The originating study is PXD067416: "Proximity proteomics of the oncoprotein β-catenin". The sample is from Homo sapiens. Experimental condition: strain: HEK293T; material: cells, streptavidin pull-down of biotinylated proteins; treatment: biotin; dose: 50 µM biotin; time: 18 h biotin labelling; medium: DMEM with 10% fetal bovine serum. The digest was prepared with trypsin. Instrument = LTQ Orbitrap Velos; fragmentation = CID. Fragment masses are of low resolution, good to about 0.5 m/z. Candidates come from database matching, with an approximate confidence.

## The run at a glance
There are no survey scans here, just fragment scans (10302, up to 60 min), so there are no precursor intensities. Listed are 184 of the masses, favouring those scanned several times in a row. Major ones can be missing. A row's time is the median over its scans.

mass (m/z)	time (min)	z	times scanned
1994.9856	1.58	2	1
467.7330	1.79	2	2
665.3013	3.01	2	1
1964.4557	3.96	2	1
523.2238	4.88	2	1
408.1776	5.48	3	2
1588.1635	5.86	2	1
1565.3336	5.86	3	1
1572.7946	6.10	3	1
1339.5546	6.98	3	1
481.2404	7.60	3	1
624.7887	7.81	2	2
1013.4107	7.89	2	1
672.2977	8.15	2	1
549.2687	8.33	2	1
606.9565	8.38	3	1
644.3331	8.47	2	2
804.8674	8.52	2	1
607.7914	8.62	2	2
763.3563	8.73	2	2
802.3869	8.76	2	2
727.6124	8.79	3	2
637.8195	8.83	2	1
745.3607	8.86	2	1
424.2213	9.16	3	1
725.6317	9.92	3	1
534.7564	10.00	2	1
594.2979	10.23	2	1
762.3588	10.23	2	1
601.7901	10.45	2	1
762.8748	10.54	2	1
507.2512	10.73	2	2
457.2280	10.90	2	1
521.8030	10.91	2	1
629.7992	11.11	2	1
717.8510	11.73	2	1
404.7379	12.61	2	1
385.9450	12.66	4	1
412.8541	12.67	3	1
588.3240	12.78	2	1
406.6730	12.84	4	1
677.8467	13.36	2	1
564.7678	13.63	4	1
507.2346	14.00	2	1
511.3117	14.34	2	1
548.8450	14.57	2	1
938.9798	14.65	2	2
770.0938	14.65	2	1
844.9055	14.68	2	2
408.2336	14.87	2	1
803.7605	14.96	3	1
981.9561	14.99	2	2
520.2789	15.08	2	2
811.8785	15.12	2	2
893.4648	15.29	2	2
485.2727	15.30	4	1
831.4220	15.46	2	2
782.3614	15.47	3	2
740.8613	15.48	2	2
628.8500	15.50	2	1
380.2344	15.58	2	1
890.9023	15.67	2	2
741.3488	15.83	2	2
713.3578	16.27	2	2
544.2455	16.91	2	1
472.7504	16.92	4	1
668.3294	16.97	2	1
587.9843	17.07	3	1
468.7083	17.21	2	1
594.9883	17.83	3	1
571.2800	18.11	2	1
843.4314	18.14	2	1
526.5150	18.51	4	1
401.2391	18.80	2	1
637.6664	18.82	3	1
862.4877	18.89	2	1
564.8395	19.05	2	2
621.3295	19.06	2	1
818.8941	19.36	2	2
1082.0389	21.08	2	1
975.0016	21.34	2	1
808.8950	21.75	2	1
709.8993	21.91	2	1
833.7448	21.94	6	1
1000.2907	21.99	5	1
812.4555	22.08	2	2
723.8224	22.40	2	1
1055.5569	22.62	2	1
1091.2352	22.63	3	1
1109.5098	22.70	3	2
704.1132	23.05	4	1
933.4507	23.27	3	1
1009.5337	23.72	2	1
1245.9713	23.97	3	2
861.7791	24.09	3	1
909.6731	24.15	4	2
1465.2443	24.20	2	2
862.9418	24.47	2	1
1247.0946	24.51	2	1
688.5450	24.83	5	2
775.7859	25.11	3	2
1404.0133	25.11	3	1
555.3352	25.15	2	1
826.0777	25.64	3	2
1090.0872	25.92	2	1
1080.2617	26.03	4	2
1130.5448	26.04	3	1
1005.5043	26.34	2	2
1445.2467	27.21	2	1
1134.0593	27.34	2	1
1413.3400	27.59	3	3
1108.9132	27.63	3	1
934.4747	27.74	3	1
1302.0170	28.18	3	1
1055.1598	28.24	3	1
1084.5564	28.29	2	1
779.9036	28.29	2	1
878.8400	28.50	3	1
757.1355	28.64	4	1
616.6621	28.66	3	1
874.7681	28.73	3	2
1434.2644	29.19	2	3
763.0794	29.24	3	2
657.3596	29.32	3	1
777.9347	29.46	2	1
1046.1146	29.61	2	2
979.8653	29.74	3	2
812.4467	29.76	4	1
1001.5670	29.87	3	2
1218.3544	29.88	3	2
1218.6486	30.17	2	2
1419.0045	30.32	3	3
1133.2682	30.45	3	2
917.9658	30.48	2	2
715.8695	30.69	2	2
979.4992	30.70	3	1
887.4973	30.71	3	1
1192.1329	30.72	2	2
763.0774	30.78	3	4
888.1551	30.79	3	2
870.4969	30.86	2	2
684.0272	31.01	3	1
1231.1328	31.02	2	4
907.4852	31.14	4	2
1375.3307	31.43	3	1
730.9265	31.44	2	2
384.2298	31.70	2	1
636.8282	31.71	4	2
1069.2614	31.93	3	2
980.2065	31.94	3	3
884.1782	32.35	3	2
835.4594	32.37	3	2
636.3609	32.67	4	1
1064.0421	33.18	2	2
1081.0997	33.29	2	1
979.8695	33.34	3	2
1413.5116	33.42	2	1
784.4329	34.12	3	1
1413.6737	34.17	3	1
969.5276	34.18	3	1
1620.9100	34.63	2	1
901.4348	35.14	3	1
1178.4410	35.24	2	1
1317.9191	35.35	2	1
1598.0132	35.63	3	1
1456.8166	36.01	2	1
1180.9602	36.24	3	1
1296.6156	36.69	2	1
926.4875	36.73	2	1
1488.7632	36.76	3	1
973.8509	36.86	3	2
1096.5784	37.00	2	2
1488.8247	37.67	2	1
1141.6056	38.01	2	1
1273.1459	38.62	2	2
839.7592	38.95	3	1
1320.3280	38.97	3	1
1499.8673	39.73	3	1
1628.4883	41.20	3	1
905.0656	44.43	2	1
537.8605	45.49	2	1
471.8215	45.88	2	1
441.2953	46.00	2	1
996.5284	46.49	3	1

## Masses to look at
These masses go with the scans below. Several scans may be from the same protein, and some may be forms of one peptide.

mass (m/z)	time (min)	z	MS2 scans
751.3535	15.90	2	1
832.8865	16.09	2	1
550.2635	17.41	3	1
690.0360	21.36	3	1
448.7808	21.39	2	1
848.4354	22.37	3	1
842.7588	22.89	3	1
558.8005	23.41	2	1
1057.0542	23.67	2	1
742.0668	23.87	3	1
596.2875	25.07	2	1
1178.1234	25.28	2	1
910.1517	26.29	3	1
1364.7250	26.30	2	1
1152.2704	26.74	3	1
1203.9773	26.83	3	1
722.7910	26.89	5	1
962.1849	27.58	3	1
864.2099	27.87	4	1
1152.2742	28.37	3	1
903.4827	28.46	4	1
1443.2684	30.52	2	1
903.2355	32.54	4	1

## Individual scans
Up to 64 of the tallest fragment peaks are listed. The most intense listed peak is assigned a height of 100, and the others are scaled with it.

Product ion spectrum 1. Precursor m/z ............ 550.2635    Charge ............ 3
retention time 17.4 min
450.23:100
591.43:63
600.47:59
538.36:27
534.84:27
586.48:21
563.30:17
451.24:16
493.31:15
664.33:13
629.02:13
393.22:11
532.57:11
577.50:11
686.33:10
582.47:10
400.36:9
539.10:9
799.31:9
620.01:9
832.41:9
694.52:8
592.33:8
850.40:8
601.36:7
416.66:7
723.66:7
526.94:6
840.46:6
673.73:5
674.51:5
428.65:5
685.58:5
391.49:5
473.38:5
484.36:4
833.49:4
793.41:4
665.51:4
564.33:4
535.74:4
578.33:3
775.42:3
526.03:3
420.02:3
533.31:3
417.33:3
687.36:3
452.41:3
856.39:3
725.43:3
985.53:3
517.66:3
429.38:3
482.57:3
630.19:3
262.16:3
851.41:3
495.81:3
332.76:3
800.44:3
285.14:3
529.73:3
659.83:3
Annotated peaks: y2 262.16, b2 285.14, y3 393.22, b7(2+) 400.36, y4 450.23, y4+i 451.24, b9(2+) 493.31, b10-18(2+) 534.84, y5 563.30, y5+i 564.33, b11-18(2+) 591.43, b11(2+) 600.47, b12-18(2+) 620.01, b12(2+) 629.02, y6 664.33, y6+i 665.51, b6 686.33, b6+i 687.36, b13(2+) 694.52, y7-18 775.42, y7 793.41, b7 799.31, b7+i 800.44, y8-18 832.41, y8-18+i 833.49, y8 850.40, y8+i 851.41, b8 856.39, b9 985.53
Candidates:
1. FHSGEQLGETLGMSR | firm
From: Bifunctional ligase/repressor BirA (birA, P06709, Escherichia coli), a common contaminant

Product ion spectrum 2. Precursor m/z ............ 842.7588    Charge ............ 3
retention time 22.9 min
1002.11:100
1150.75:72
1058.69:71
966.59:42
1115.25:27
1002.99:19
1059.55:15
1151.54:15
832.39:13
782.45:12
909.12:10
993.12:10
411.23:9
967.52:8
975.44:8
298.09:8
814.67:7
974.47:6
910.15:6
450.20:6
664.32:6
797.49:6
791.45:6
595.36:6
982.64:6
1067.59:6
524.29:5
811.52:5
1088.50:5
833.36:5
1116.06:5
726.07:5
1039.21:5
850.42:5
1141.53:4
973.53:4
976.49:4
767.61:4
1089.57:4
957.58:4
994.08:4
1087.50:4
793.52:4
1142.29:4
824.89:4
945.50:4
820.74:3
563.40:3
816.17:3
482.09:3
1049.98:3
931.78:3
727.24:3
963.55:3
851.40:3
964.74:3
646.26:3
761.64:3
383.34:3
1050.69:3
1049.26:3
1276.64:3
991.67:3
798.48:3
Annotated peaks: b3 298.09, b4 411.23, y4 450.20, b5 524.29, y5 563.40, b6 595.36, y6-18 646.26, y6 664.32, b15(2+) 782.45, y8-18 832.39, y8 850.42, y8+i 851.40, y17(2+) 909.12, y9-18 945.50, y9 963.55, y18(2+) 966.59, b19(2+) 982.64, y19-18(2+) 993.12, y19(2+) 1002.11, y20(2+) 1058.69, b21(2+) 1067.59, y21(2+) 1115.25, y22(2+) 1150.75
Candidates:
1. LIALLANGEFHSGEQ(-nh3)LGETLGMSR | tentative
2. LIALLAN(-nh3)GEFHSGEQLGETLGMSR | speculative
From: Bifunctional ligase/repressor BirA (birA, P06709, Escherichia coli), a common contaminant, if the peptide is right

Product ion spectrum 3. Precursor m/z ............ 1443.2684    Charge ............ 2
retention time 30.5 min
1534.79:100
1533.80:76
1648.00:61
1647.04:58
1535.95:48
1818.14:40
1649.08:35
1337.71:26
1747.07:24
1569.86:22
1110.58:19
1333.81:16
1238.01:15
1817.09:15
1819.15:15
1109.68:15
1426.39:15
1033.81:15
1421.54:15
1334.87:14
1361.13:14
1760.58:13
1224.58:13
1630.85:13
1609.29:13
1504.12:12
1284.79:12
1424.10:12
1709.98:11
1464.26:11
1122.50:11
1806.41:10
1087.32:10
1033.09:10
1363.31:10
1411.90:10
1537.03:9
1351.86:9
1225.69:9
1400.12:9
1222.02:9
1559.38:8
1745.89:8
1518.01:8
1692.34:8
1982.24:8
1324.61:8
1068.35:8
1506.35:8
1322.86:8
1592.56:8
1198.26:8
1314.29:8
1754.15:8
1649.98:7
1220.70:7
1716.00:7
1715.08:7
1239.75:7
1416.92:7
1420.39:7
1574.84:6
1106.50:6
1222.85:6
Annotated peaks: y9 1110.58, b12-17 1122.50, b13-18 1220.70, y23(2+) 1238.01, y25(2+) 1322.86, b14-18 1333.81, b14 1351.86, y13 1534.79, y13+i 1535.95, y14-17 1630.85, y14 1648.00, y14+i 1649.08, y15 1747.07, y16 1818.14, y16+i 1819.15
Candidates:
1. QILGQLDGGSVAVLPVIDSTN(deam)QYLLDR | speculative
2. QILGQLDGGSVAVLPVIDSTNQ(deam)YLLDR | speculative
From: Bifunctional ligase/repressor BirA (birA, P06709, Escherichia coli), a common contaminant, if the peptide is right

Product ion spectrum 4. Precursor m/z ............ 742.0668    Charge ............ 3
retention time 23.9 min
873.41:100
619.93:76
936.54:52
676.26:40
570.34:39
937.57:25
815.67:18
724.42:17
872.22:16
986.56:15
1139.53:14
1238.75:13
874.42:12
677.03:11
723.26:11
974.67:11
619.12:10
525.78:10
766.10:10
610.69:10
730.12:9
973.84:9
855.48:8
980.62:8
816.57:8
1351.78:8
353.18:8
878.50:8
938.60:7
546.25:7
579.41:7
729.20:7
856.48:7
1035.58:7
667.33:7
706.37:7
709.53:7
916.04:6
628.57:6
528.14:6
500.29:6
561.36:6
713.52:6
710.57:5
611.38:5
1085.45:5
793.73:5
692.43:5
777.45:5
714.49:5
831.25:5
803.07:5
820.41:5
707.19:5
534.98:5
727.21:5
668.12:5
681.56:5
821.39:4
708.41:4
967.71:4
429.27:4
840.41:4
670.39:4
Annotated peaks: b11-18(2+) 525.78, b11(2+) 534.98, y5-18 546.25, b12(2+) 570.34, b13-18(2+) 610.69, b13(2+) 619.93, b14(2+) 676.26, y8-18 855.48, y8 873.41, y8+i 874.42, b20-18(2+) 973.84, y9 986.56, y10 1085.45, b12 1139.53, b13 1238.75, b14 1351.78
Candidates:
1. QILGQLDGGSVAVLPVIDSTNQ | tentative
From: Bifunctional ligase/repressor BirA (birA, P06709, Escherichia coli), a common contaminant, if the peptide is right

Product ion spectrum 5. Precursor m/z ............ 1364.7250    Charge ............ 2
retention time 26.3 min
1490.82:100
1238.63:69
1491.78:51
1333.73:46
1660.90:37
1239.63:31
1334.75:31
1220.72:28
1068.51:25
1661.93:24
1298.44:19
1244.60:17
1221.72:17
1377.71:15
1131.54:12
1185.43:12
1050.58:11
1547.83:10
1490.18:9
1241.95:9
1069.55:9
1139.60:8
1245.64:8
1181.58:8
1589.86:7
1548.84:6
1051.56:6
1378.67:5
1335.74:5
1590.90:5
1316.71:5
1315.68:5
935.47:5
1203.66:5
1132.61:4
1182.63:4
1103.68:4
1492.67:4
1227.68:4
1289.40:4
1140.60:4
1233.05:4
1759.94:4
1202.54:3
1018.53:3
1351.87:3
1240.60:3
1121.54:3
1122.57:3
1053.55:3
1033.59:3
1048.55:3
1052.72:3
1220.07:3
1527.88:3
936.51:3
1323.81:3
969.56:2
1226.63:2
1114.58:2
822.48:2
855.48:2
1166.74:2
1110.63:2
Annotated peaks: y8-18 935.47, b10 969.56, b11-18 1050.58, y9 or b11 1068.51, b12-18 1121.54, b12 1139.60, b12+i 1140.60, y10 1181.58, y10+i 1182.63, b13-18 1220.72, b13-18+i 1221.72, b13 1238.63, b13+i 1239.63, a14 1323.81, b14-18 1333.73, b14-18+i 1334.75, b14 1351.87, y12 1377.71, y12+i 1378.67, y13 1490.82, y13+i 1491.78, b16 1547.83, b16+i 1548.84, y14 1589.86, y14+i 1590.90, y15 1660.90, y15+i 1661.93, y16 1759.94
Candidates:
1. QILGQLDGGSVAVLPVIDSTNQYLLD | good
From: Bifunctional ligase/repressor BirA (birA, P06709, Escherichia coli), a common contaminant

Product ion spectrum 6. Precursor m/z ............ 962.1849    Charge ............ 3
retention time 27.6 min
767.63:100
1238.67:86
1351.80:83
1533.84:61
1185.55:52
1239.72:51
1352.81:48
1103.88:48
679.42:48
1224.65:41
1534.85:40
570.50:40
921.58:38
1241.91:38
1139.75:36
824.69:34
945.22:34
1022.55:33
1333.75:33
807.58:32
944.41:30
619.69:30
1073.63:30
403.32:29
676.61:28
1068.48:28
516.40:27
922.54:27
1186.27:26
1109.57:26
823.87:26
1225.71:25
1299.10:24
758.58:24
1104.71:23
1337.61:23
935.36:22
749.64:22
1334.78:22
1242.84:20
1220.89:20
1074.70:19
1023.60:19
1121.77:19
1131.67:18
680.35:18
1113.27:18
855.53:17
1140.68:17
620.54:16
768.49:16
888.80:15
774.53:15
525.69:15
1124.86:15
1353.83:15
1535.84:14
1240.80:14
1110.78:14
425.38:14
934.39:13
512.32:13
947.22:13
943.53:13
Relative to scan 5, the neutral mass is about 156.10 Da heavier. Shared peaks include that scan's b12, b13 and b14. Shifted by that mass: that scan's y10 to 1337.61 (y11 here), y12 to 1533.84 (y13 here).
Annotated peaks: y3 403.32, y4 516.40, b12(2+) 570.50, b14(2+) 676.61, y5 679.42, y5+i 680.35, y13-18(2+) 758.58, y13(2+) 767.63, b16(2+) 774.53, y6 807.58, y14(2+) 823.87, b18(2+) 888.80, y7 921.58, y7+i 922.54, y8 1022.55, y8+i 1023.60, b11 1068.48, b22(2+) 1103.88, y9 1109.57, b12 1139.75, b12+i 1140.68, b23(2+) 1185.55, y10 1224.65, y10+i 1225.71, b13 1238.67, b13+i 1239.72, b24(2+) 1241.91, b14-18 1333.75, b14-18+i 1334.78, y11 1337.61, b14 1351.80, b14+i 1352.81, y13 1533.84, y13+i 1534.85
Candidates:
1. QILGQLDGGSVAVLPVIDSTNQYLLDR | firm
From: Bifunctional ligase/repressor BirA (birA, P06709, Escherichia coli), a common contaminant

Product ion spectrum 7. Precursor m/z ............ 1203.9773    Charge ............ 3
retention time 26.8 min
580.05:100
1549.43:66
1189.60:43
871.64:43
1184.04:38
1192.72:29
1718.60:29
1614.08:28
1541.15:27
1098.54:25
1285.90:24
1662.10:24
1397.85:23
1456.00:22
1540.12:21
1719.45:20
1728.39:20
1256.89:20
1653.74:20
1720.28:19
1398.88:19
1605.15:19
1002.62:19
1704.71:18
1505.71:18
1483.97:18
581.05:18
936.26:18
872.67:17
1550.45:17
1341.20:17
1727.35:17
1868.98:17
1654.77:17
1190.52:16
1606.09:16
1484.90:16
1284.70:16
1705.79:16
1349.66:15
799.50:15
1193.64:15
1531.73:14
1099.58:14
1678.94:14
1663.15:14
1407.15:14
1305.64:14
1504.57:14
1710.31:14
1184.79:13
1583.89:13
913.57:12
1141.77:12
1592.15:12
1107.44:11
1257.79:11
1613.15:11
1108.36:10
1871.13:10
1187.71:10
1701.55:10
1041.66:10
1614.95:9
Annotated peaks: y10(2+) 580.05, b7 799.50, y16(2+) 871.64, b8 913.57, y17(2+) 936.26, y9 1002.62, b9 1041.66, b10 1098.54, b10+i 1099.58, y20(2+) 1107.44, y10-17 1141.77, b11 1284.70, y24(2+) 1349.66, b12 1397.85, b12+i 1398.88, y26(2+) 1456.00, b27(2+) 1504.57, y27(2+) 1505.71, b28(2+) or y28-18(2+) 1540.12, a14 1583.89, y14 1614.08, y14+i 1614.95, b30(2+) 1662.10, b31(2+) or y31-18(2+) 1718.60, y31(2+) 1727.35, b16 1868.98, y17 1871.13
Candidates:
1. RVEESVVNQGWITLQEAGINLDRNTLAAMLIR | firm
From: Bifunctional ligase/repressor BirA (birA, P06709, Escherichia coli), a common contaminant

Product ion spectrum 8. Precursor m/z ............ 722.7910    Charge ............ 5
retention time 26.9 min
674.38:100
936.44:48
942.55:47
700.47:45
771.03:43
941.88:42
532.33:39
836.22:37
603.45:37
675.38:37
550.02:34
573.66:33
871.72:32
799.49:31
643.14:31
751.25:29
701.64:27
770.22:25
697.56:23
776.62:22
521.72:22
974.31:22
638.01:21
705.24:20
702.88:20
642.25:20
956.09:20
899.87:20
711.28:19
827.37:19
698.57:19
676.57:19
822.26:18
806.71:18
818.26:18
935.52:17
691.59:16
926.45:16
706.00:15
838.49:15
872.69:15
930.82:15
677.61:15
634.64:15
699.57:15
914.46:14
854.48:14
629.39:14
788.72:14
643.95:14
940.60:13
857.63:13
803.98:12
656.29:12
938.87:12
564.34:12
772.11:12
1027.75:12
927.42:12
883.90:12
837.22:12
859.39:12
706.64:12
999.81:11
The same neutral mass as scan 7, in a different charge state and at about the same time. Recurring here: that scan's b7, y16(2+) and y17(2+).
Annotated peaks: y4 532.33, b10(2+) 550.02, y5 603.45, b11(2+) 643.14, y6 674.38, y6+i 675.38, b6 700.47, b7 799.49, y15(2+) 836.22, y16(2+) 871.72, y17(2+) 936.44, b25(3+) 941.88
Candidates:
1. RVEESVVNQGWITLQEAGINLDRNTLAAMLIR | firm
From: Bifunctional ligase/repressor BirA (birA, P06709, Escherichia coli), a common contaminant

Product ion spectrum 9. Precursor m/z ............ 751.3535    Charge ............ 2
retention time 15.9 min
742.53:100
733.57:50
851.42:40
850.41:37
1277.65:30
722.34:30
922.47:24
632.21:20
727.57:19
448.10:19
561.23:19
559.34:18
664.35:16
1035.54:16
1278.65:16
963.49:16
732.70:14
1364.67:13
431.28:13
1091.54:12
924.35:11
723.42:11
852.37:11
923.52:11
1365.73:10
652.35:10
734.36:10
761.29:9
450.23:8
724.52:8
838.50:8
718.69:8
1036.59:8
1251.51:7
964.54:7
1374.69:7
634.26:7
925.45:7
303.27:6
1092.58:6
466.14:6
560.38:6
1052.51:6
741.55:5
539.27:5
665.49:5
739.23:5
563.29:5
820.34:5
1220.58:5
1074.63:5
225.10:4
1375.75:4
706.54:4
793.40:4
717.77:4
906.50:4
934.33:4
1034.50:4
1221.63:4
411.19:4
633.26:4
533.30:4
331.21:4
Relative to scan 1, the neutral mass is about 147.08 Da lighter. Shared peaks include scan 1's y4, y5, y6, y7 and y8. Shifted by that mass: scan 1's b6 to 539.27 (b5 here), b7 to 652.35 (b6 here), b9 to 838.50 (b8 here).
Annotated peaks: b2 225.10, b4 411.19, y4 450.23, b5 539.27, y5 563.29, b6-18 634.26, b6 652.35, y6 664.35, y6+i 665.49, precursor-18(2+) 742.53, y7 793.40, b8-18 820.34, b8 838.50, y8 850.41, b9-17 922.47, b9-17+i 923.52, y9 963.49, y9+i 964.54, b10-18 1034.50, b10-17 1035.54, b10-17+i 1036.59, b10 1052.51, y10 1091.54, y11 1220.58, y11+i 1221.63, y12 1277.65, y12+i 1278.65, y13 1364.67, y13+i 1365.73
Candidates:
1. HSGEQLGETLGMSR | firm
From: Bifunctional ligase/repressor BirA (birA, P06709, Escherichia coli), a common contaminant

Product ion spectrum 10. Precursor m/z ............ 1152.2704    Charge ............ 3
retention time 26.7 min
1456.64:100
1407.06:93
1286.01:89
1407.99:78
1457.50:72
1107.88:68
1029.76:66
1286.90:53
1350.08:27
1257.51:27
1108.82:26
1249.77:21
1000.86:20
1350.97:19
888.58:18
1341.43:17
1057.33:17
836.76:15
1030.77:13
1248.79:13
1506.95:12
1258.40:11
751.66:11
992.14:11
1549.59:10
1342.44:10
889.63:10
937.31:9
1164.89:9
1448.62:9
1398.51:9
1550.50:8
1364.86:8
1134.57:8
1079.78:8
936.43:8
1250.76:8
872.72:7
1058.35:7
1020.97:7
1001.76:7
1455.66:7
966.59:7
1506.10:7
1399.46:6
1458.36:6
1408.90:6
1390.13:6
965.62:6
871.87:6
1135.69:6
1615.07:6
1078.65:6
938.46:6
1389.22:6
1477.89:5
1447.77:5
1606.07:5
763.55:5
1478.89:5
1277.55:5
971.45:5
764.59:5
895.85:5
Relative to scan 7, this peptide measures about 155.12 Da lighter. Recurring here: scan 7's y17(2+), y20(2+), y24(2+) and y27(2+).
Annotated peaks: y13(2+) 751.66, y15(2+) 836.76, y8 888.58, y8+i 889.63, y17(2+) 936.43, y18(2+) 1000.86, y19(2+) 1057.33, y20(2+) 1107.88, y22(2+) 1257.51, y23(2+) 1286.01, y24(2+) 1350.08, y25(2+) 1407.06, b13 1455.66, y26(2+) 1456.64, y27(2+) 1506.10, y28(2+) 1549.59, y14 1615.07
Candidates:
1. VEESVVNQGWITLQEAGINLDRN(deam)TLAAMLIR | fair
2. VEESVVNQGWITLQEAGIN(deam)LDRNTLAAMLIR | speculative
From: Bifunctional ligase/repressor BirA (birA, P06709, Escherichia coli), a common contaminant

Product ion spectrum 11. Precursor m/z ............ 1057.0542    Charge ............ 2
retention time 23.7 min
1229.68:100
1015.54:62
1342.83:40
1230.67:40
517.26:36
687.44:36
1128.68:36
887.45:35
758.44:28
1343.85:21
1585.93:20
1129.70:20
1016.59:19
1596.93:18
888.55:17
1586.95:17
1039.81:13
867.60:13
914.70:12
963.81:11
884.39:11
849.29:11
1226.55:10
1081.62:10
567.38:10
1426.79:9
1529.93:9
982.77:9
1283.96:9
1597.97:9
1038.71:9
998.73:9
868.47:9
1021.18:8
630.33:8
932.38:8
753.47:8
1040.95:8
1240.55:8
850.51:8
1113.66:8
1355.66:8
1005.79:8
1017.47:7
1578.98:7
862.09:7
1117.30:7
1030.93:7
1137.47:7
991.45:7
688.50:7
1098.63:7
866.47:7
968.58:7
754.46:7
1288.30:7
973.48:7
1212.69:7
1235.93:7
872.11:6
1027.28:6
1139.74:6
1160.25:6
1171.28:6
Annotated peaks: y4 517.26, b6-18 567.38, y5 630.33, y6 687.44, y6+i 688.50, b7-18 753.47, y7 758.44, b8-18 866.47, b8-17 867.60, b8-17+i 868.47, b8 884.39, y8 887.45, y8+i 888.55, y16(2+) 914.70, b9-17 968.58, y9 1015.54, y9+i 1016.59, b10-17 1081.62, b10 1098.63, y10 1128.68, y10+i 1129.70, y11-17 1212.69, b11 1226.55, y11 1229.68, y11+i 1230.67, y12 1342.83, y12+i 1343.85, b12 1355.66, b13 1426.79, b15-18 1578.98, y14 1585.93, y14+i 1586.95, b15 1596.93, b15+i 1597.97
Candidates:
1. SVVNQGWITLQEAGINLDR | firm
From: Bifunctional ligase/repressor BirA (birA, P06709, Escherichia coli), a common contaminant

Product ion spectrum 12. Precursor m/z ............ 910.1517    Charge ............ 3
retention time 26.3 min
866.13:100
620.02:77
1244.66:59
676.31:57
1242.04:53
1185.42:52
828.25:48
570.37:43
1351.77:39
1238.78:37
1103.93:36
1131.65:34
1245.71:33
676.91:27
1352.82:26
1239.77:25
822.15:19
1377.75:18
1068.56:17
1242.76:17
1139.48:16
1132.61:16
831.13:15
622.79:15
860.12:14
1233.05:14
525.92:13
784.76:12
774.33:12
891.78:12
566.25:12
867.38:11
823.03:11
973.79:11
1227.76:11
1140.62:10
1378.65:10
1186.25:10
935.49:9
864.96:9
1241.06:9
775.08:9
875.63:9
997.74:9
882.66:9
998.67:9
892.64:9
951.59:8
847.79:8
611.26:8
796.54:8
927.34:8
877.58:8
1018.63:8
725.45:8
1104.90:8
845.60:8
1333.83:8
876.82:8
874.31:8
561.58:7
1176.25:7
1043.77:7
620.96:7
The same neutral mass as scan 5, in a different charge state and at about the same time. Recurring here: scan 5's b12, b13, b14 and y12.
Annotated peaks: b13(2+) 620.02, b14(2+) 676.31, b16(2+) 774.33, b17-18(2+) or y15-18(2+) 822.15, b17(2+) 831.13, b9 882.66, y8-18 935.49, b10-18 951.59, b20-18(2+) 973.79, y9 or b11 1068.56, b22(2+) 1103.93, b12 1139.48, b12+i 1140.62, b23-18(2+) 1176.25, b23(2+) 1185.42, b13 1238.78, b13+i 1239.77, b24(2+) 1242.04, b14-18 1333.83, b14 1351.77, b14+i 1352.82, y12 1377.75, y12+i 1378.65
Candidates:
1. QILGQLDGGSVAVLPVIDSTNQYLLD | tentative
From: Bifunctional ligase/repressor BirA (birA, P06709, Escherichia coli), a common contaminant, if the peptide is right

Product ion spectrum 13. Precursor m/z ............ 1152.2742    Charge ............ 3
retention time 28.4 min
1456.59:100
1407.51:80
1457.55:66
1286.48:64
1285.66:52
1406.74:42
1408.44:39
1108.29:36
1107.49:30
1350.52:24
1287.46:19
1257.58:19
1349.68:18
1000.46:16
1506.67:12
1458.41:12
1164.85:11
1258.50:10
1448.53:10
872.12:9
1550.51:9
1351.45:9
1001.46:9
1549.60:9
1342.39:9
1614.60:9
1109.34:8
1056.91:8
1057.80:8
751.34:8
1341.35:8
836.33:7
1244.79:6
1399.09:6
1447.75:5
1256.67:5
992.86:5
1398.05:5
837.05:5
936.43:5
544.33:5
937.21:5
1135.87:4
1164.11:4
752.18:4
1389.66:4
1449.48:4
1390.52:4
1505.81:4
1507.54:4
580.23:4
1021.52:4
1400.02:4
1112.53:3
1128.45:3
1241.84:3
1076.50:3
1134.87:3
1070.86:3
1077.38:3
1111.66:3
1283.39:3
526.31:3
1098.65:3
Relative to scan 7, the neutral mass is about 155.11 Da lighter. Shared peaks include scan 7's y16(2+), y17(2+), y20(2+), y24(2+) and y27(2+).
Annotated peaks: b5-18 526.31, b5 544.33, y13(2+) 751.34, y15(2+) 836.33, y16(2+) 872.12, y17(2+) 936.43, y18(2+) 1000.46, y19(2+) 1056.91, y20-18(2+) 1098.65, y20(2+) 1107.49, b10 1128.45, y21(2+) 1164.11, y11-18 1256.67, y22(2+) or y11-17 1257.58, y23(2+) 1285.66, y24(2+) 1349.68, y25(2+) 1406.74, y26(2+) 1456.59, y27(2+) 1505.81, y28(2+) 1549.60
Candidates:
1. VEESVVNQGWITLQEAGINLDRN(deam)TLAAMLIR | tentative
2. VEESVVNQGWITLQEAGIN(deam)LDRNTLAAMLIR | speculative
From: Bifunctional ligase/repressor BirA (birA, P06709, Escherichia coli), a common contaminant, if the peptide is right

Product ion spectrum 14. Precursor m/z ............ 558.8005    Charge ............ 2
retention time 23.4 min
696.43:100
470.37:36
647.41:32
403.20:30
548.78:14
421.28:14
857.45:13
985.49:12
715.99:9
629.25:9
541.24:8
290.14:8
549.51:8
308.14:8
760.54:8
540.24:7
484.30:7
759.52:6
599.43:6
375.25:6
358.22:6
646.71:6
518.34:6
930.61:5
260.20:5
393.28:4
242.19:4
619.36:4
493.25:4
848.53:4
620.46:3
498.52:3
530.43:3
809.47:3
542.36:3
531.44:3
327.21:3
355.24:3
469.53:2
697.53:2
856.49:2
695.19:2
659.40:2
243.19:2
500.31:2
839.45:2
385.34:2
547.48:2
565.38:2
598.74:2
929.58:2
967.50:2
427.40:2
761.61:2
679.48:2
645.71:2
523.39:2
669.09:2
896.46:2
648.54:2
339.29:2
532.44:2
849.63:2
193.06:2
Annotated peaks: y2-18 242.19, y2 260.20, b3-18 290.14, b3 308.14, y3-18 355.24, a4 393.28, b4-18 403.20, b4 421.28, y4 470.37, b5-18 500.31, b5 518.34, y5 599.43, a6 619.36, b6-18 629.25, b6 647.41, b6+i 648.54, y6 696.43, y6+i 697.53, y7 809.47, b8-18 839.45, b8 857.45, b9-18 967.50, b9 985.49
Candidates:
1. GYSLPEPIQL | firm
From: Bifunctional ligase/repressor BirA (birA, P06709, Escherichia coli), a common contaminant

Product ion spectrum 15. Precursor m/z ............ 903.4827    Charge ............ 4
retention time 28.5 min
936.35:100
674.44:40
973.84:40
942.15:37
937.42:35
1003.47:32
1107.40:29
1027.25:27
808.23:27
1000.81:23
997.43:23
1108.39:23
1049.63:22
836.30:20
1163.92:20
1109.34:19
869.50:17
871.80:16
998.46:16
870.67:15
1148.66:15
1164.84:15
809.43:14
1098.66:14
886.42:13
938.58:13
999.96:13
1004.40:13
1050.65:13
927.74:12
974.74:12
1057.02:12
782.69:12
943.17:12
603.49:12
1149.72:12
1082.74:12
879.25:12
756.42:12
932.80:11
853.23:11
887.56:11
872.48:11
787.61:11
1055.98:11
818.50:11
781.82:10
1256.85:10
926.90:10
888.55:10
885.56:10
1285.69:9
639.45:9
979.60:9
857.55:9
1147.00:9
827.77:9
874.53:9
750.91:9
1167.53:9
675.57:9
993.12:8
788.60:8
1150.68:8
Annotated peaks: y5 603.49, y6 674.44, y6+i 675.57, y7 787.61, y17(2+) 936.35, b25(3+) 942.15, y18(2+) 1000.81, y9 1003.47, y9+i 1004.40, y19(2+) 1057.02, b10 1098.66, y23(2+) 1285.69
Candidates:
1. RVEESVVNQGWITLQEAGINLDRN(deam)TLAAMLIR | tentative
2. RVEESVVNQGWITLQ(deam)EAGINLDRNTLAAMLIR | speculative
3. RVEESVVNQGWITLQEAGIN(deam)LDRNTLAAMLIR | speculative
4. RVEESVVN(deam)QGWITLQEAGINLDRNTLAAMLIR | speculative
From: Bifunctional ligase/repressor BirA (birA, P06709, Escherichia coli), a common contaminant, if the peptide is right

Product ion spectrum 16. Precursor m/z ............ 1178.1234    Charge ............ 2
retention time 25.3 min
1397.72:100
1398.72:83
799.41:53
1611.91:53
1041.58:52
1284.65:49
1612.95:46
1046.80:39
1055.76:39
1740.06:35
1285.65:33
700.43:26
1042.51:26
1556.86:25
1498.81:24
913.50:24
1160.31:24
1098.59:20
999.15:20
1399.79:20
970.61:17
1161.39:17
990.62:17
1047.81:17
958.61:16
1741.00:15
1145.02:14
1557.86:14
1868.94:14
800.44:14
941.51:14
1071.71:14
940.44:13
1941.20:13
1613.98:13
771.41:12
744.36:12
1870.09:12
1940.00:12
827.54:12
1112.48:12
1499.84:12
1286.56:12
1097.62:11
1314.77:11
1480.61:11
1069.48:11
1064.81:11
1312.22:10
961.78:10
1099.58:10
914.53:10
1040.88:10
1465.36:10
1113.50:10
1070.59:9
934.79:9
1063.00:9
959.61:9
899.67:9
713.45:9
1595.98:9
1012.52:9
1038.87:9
Against scan 7, this peptide measures about 1254.68 Da lighter. Recurring here: scan 7's b7, b8, b9, b10, b11, b12 and b16.
Annotated peaks: b6 700.43, y7 744.36, a7 771.41, b7 799.41, b7+i 800.44, b8 913.50, b8+i 914.53, y9-17 941.51, y9 958.61, y9+i 959.61, b17(2+) 970.61, b18(2+) 999.15, b9 1041.58, b9+i 1042.51, b19(2+) 1055.76, y10 1071.71, b10 1098.59, b10+i 1099.58, b11 1284.65, b11+i 1285.65, y12 1314.77, b12 1397.72, b12+i 1398.72, b13 1498.81, b13+i 1499.84, y14 1556.86, y14+i 1557.86, b14 1611.91, b14+i 1612.95, b15 1740.06, b15+i 1741.00, b16 1868.94, b16+i 1870.09, b17 1940.00, b17+i 1941.20
Candidates:
1. RVEESVVNQGWITLQEAGINL | firm
From: Bifunctional ligase/repressor BirA (birA, P06709, Escherichia coli), a common contaminant

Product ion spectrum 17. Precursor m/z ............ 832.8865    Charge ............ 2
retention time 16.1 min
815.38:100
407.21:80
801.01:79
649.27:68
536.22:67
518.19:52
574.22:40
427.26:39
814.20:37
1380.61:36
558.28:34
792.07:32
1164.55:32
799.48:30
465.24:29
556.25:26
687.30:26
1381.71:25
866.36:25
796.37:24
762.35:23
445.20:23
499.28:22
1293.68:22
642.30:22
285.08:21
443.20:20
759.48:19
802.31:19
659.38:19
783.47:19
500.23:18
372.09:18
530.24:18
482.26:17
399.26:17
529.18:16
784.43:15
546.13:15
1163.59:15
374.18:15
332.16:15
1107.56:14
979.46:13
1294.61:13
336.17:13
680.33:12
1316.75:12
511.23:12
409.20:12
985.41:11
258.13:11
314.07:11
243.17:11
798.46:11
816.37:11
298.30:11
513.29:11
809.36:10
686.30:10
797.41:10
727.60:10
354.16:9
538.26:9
Relative to scan 1, this peptide measures about 15.99 Da heavier. Recurring here: that scan's b2, b6, b7 and b9. Moved by the same mass: that scan's y3 to 409.20, y6 to 680.33, y7 to 809.36, y8 to 866.36.
Annotated peaks: b2 285.08, b3-18 354.16, b3 372.09, y3 409.20, a5 530.24, b5 558.28, y6 680.33, b6 686.30, y14(2+) 759.48, b7 799.48, y7 809.36, y8 866.36, y9 979.46, b9 985.41, y10 1107.56, y12 1293.68, y12+i 1294.61, y13 1380.61, y13+i 1381.71
Candidates:
1. FHSGEQLGETLGM(ox)SR | firm
From: Bifunctional ligase/repressor BirA (birA, P06709, Escherichia coli), a common contaminant

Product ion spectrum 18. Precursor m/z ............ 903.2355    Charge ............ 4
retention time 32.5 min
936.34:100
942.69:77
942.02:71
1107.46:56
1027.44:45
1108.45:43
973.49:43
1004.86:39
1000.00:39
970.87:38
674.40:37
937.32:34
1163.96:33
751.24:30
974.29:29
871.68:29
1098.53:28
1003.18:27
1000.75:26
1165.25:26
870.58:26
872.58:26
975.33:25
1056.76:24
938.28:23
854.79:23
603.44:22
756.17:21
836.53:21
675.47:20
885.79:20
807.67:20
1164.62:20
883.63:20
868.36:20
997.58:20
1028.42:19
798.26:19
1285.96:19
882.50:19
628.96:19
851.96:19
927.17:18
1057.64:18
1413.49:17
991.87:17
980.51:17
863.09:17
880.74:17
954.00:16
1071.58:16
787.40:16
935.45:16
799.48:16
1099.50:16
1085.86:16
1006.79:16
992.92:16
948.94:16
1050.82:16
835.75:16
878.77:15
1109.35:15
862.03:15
The same neutral mass as scan 7, at another charge, but 6 min later. Shared peaks include scan 7's b10, y16(2+), y17(2+) and y20(2+).
Annotated peaks: y5 603.44, y6 674.40, y6+i 675.47, y7 787.40, y14(2+) 807.67, y16(2+) 871.68, y17(2+) 936.34, b25(3+) 942.02, b17(2+) or y26(3+) 970.87, y18(2+) 1000.00, y19(2+) 1056.76, b10 1098.53, b10+i 1099.50, y20(2+) 1107.46, y21(2+) 1163.96
Candidates:
1. RVEESVVNQGWITLQEAGINLDRNTLAAMLIR | good
From: Bifunctional ligase/repressor BirA (birA, P06709, Escherichia coli), a common contaminant

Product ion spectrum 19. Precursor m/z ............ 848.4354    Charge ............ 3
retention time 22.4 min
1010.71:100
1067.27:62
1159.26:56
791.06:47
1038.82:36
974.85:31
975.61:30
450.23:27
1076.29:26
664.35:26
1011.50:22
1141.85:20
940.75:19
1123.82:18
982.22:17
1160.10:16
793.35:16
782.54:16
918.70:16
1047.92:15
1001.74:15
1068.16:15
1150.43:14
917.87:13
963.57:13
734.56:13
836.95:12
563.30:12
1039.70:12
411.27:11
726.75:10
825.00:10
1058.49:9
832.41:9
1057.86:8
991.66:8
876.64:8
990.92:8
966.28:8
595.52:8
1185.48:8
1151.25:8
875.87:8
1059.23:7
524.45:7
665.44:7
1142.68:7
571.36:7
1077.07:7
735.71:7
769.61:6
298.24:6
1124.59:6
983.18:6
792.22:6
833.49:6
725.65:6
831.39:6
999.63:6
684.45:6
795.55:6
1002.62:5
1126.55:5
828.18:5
Against scan 1, the neutral mass is about 894.52 Da heavier. The peaks in common include scan 1's y4, y5, y6 and y7. Shifted by that mass, divided by the ion's charge: that scan's b9(2+) to 940.75 (b18(2+) here), b11(2+) to 1047.92 (b20(2+) here), b12(2+) to 1076.29 (b21(2+) here), b13(2+) to 1141.85 (b22(2+) here).
Annotated peaks: b3 298.24, b4 411.27, y4 450.23, b5 524.45, y5 563.30, b6 595.52, y6 664.35, y6+i 665.44, b14(2+) 726.75, b15(2+) 791.06, y7 793.35, y15(2+) 825.00, y8-18 832.41, b17(2+) 875.87, y17(2+) 917.87, b18(2+) 940.75, y9 963.57, y18(2+) 974.85, b19-18(2+) 982.22, b19(2+) 990.92, y19(2+) 1010.71, b20-18(2+) 1038.82, b20(2+) 1047.92, y20(2+) 1067.27, b21(2+) 1076.29, y21(2+) 1123.82, b22(2+) 1141.85, y22(2+) 1159.26
Candidates:
1. LIALLANGEFHSGEQLGETLGMSR | firm
From: Bifunctional ligase/repressor BirA (birA, P06709, Escherichia coli), a common contaminant

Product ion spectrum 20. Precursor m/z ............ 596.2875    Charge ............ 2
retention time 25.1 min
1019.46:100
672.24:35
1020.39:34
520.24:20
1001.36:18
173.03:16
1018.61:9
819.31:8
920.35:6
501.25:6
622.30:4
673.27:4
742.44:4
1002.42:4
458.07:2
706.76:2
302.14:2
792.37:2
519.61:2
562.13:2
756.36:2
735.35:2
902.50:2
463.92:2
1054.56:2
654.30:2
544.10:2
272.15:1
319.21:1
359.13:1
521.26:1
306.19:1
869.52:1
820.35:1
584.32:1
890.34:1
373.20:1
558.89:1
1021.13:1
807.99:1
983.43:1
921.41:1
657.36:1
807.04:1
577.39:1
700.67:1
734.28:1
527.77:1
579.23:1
Annotated peaks: y2 173.03, b2 302.14, b4 458.07, y5 520.24, y5+i 521.26, b6 672.24, b6+i 673.27, b7 819.31, b7+i 820.35, b8 920.35, b8+i 921.41, b9-18 1001.36, b9 1019.46, b9+i 1020.39
Candidates:
1. DWGVDVFTVPG | firm
From: Bifunctional ligase/repressor BirA (birA, P06709, Escherichia coli), a common contaminant

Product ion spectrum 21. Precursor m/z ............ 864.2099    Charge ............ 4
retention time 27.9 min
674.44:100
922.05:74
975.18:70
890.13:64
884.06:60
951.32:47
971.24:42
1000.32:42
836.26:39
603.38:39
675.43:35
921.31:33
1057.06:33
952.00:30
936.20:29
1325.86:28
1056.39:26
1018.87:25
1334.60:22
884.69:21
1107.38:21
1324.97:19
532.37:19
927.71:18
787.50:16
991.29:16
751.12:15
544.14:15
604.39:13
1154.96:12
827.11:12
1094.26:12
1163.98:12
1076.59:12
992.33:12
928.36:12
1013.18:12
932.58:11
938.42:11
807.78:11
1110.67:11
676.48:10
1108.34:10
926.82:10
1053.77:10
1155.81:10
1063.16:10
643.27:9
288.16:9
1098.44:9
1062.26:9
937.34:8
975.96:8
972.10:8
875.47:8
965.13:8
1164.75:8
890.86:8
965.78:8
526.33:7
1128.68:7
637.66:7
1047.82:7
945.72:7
Against scan 7, this peptide measures about 156.10 Da lighter. Shared peaks include that scan's y17(2+) and y20(2+). Moved by the same mass: that scan's b7 to 643.27 (b6 here), b11 to 1128.68 (b10 here).
Annotated peaks: y2 288.16, b5-18 526.33, y4 532.37, b5 544.14, y5 603.38, y5+i 604.39, y11(2+) 637.66, b6 643.27, y6 674.44, y6+i 675.43, y13(2+) 751.12, y7 787.50, y14(2+) 807.78, y15-18(2+) 827.11, y15(2+) 836.26, b17(2+) 921.31, y17(2+) 936.20, y26(3+) 971.24, y18-18(2+) 991.29, y18(2+) 1000.32, y19-18(2+) 1047.82, y19(2+) 1057.06, y20(2+) 1107.38, b10 1128.68, y21(2+) 1163.98, b24(2+) 1334.60
Candidates:
1. VEESVVNQGWITLQEAGINLDRNTLAAMLIR | firm
From: Bifunctional ligase/repressor BirA (birA, P06709, Escherichia coli), a common contaminant

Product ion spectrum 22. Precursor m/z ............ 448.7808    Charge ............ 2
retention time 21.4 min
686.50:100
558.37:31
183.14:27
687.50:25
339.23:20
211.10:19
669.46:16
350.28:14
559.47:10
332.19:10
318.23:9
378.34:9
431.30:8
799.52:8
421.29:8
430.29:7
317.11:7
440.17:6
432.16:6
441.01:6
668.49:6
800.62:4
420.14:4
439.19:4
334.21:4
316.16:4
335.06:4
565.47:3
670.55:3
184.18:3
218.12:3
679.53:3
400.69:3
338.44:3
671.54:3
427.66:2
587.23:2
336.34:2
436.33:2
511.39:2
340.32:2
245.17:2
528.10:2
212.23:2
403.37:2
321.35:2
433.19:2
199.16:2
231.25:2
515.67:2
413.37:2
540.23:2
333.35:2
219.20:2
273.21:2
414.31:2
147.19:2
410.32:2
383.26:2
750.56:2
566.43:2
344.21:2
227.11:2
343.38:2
Annotated peaks: a2 183.14, b2 211.10, y2 218.12, b3-18 321.35, y3 332.19, b3 339.23, y5 558.37, y5+i 559.47, b5 565.47, b5+i 566.43, y6-17 669.46, y6-17+i 670.55, b6 679.53, y6 686.50, y6+i 687.50, y7 799.52, y7+i 800.62
Candidates:
1. PIQLLNAK | firm
From: Bifunctional ligase/repressor BirA (birA, P06709, Escherichia coli), a common contaminant

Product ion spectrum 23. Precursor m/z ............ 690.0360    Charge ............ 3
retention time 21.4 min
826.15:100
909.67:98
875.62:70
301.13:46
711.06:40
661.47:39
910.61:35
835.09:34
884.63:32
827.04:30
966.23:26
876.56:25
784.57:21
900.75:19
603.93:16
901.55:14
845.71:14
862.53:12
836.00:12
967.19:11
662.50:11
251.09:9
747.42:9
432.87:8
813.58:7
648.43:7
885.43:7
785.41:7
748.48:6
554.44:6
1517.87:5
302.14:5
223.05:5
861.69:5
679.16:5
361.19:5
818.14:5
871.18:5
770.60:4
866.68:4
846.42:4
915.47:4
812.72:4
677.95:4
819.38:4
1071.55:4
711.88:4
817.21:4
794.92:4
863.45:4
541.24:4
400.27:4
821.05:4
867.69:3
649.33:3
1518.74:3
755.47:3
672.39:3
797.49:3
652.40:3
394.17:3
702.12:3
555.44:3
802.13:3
Annotated peaks: a2 223.05, b2 251.09, y3 301.13, b3-18 361.19, y4 400.27, b7(2+) 432.87, b9(2+) 554.44, b10(2+) 603.93, y6 648.43, y6+i 649.33, b11(2+) 661.47, b12(2+) 711.06, y7 747.42, b13(2+) 784.57, y14(2+) 794.92, b14-18(2+) 826.15, b14(2+) 835.09, y15(2+) 845.71, b7-18 846.42, y8 862.53, y8+i 863.45, b15-18(2+) 875.62, b15(2+) 884.63, y16-18(2+) or y16-17(2+) 900.75, y16(2+) 909.67, y17(2+) 966.23
Candidates:
1. HIQTLRDWGVDVFTVPGK | firm
From: Bifunctional ligase/repressor BirA (birA, P06709, Escherichia coli), a common contaminant

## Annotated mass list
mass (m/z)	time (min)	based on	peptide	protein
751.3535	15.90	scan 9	HSGEQLGETLGMSR	birA of Escherichia coli, a contaminant
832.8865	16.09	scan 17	FHSGEQLGETLGM(ox)SR	birA of Escherichia coli, a contaminant
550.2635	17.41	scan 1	FHSGEQLGETLGMSR	birA of Escherichia coli, a contaminant
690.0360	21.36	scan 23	HIQTLRDWGVDVFTVPGK	birA of Escherichia coli, a contaminant
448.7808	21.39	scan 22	PIQLLNAK	birA of Escherichia coli, a contaminant
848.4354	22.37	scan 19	LIALLANGEFHSGEQLGETLGMSR	birA of Escherichia coli, a contaminant
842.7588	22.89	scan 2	LIALLANGEFHSGEQ(-nh3)LGETLGMSR (only a guess)	birA of Escherichia coli, a contaminant, if the peptide is right
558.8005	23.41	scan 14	GYSLPEPIQL	birA of Escherichia coli, a contaminant
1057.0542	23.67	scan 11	SVVNQGWITLQEAGINLDR	birA of Escherichia coli, a contaminant
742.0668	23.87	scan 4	QILGQLDGGSVAVLPVIDSTNQ (uncertain)	birA of Escherichia coli, a contaminant, if the peptide is right
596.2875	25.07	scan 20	DWGVDVFTVPG	birA of Escherichia coli, a contaminant
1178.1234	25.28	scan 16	RVEESVVNQGWITLQEAGINL	birA of Escherichia coli, a contaminant
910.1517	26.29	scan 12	QILGQLDGGSVAVLPVIDSTNQYLLD (uncertain)	birA of Escherichia coli, a contaminant, if the peptide is right
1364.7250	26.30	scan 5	QILGQLDGGSVAVLPVIDSTNQYLLD	birA of Escherichia coli, a contaminant
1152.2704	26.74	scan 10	VEESVVNQGWITLQEAGINLDRN(deam)TLAAMLIR (site uncertain)	birA of Escherichia coli, a contaminant
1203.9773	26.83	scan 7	RVEESVVNQGWITLQEAGINLDRNTLAAMLIR	birA of Escherichia coli, a contaminant
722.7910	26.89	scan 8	RVEESVVNQGWITLQEAGINLDRNTLAAMLIR	birA of Escherichia coli, a contaminant
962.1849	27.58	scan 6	QILGQLDGGSVAVLPVIDSTNQYLLDR	birA of Escherichia coli, a contaminant
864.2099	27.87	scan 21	VEESVVNQGWITLQEAGINLDRNTLAAMLIR	birA of Escherichia coli, a contaminant
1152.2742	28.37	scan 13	VEESVVNQGWITLQEAGINLDRN(deam)TLAAMLIR (uncertain)	birA of Escherichia coli, a contaminant, if the peptide is right
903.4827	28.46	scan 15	RVEESVVNQGWITLQEAGINLDRN(deam)TLAAMLIR (only a guess)	birA of Escherichia coli, a contaminant, if the peptide is right
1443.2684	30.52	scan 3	QILGQLDGGSVAVLPVIDSTN(deam)QYLLDR (only a guess)	birA of Escherichia coli, a contaminant, if the peptide is right
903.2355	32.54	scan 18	RVEESVVNQGWITLQEAGINLDRNTLAAMLIR	birA of Escherichia coli, a contaminant

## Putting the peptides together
- Scans 1, 5, 6, 7, 8, 9, 10, 11, 14, 16, 17, 18, 19, 20, 21, 22 and 23: 13 peptides of Bifunctional ligase/repressor BirA (birA, P06709, Escherichia coli), a common contaminant. These scans cover residues 10-33, 39-97 and 213-244 of its 321 residues. Scans 2, 3, 4, 12, 13 and 15 may belong here too.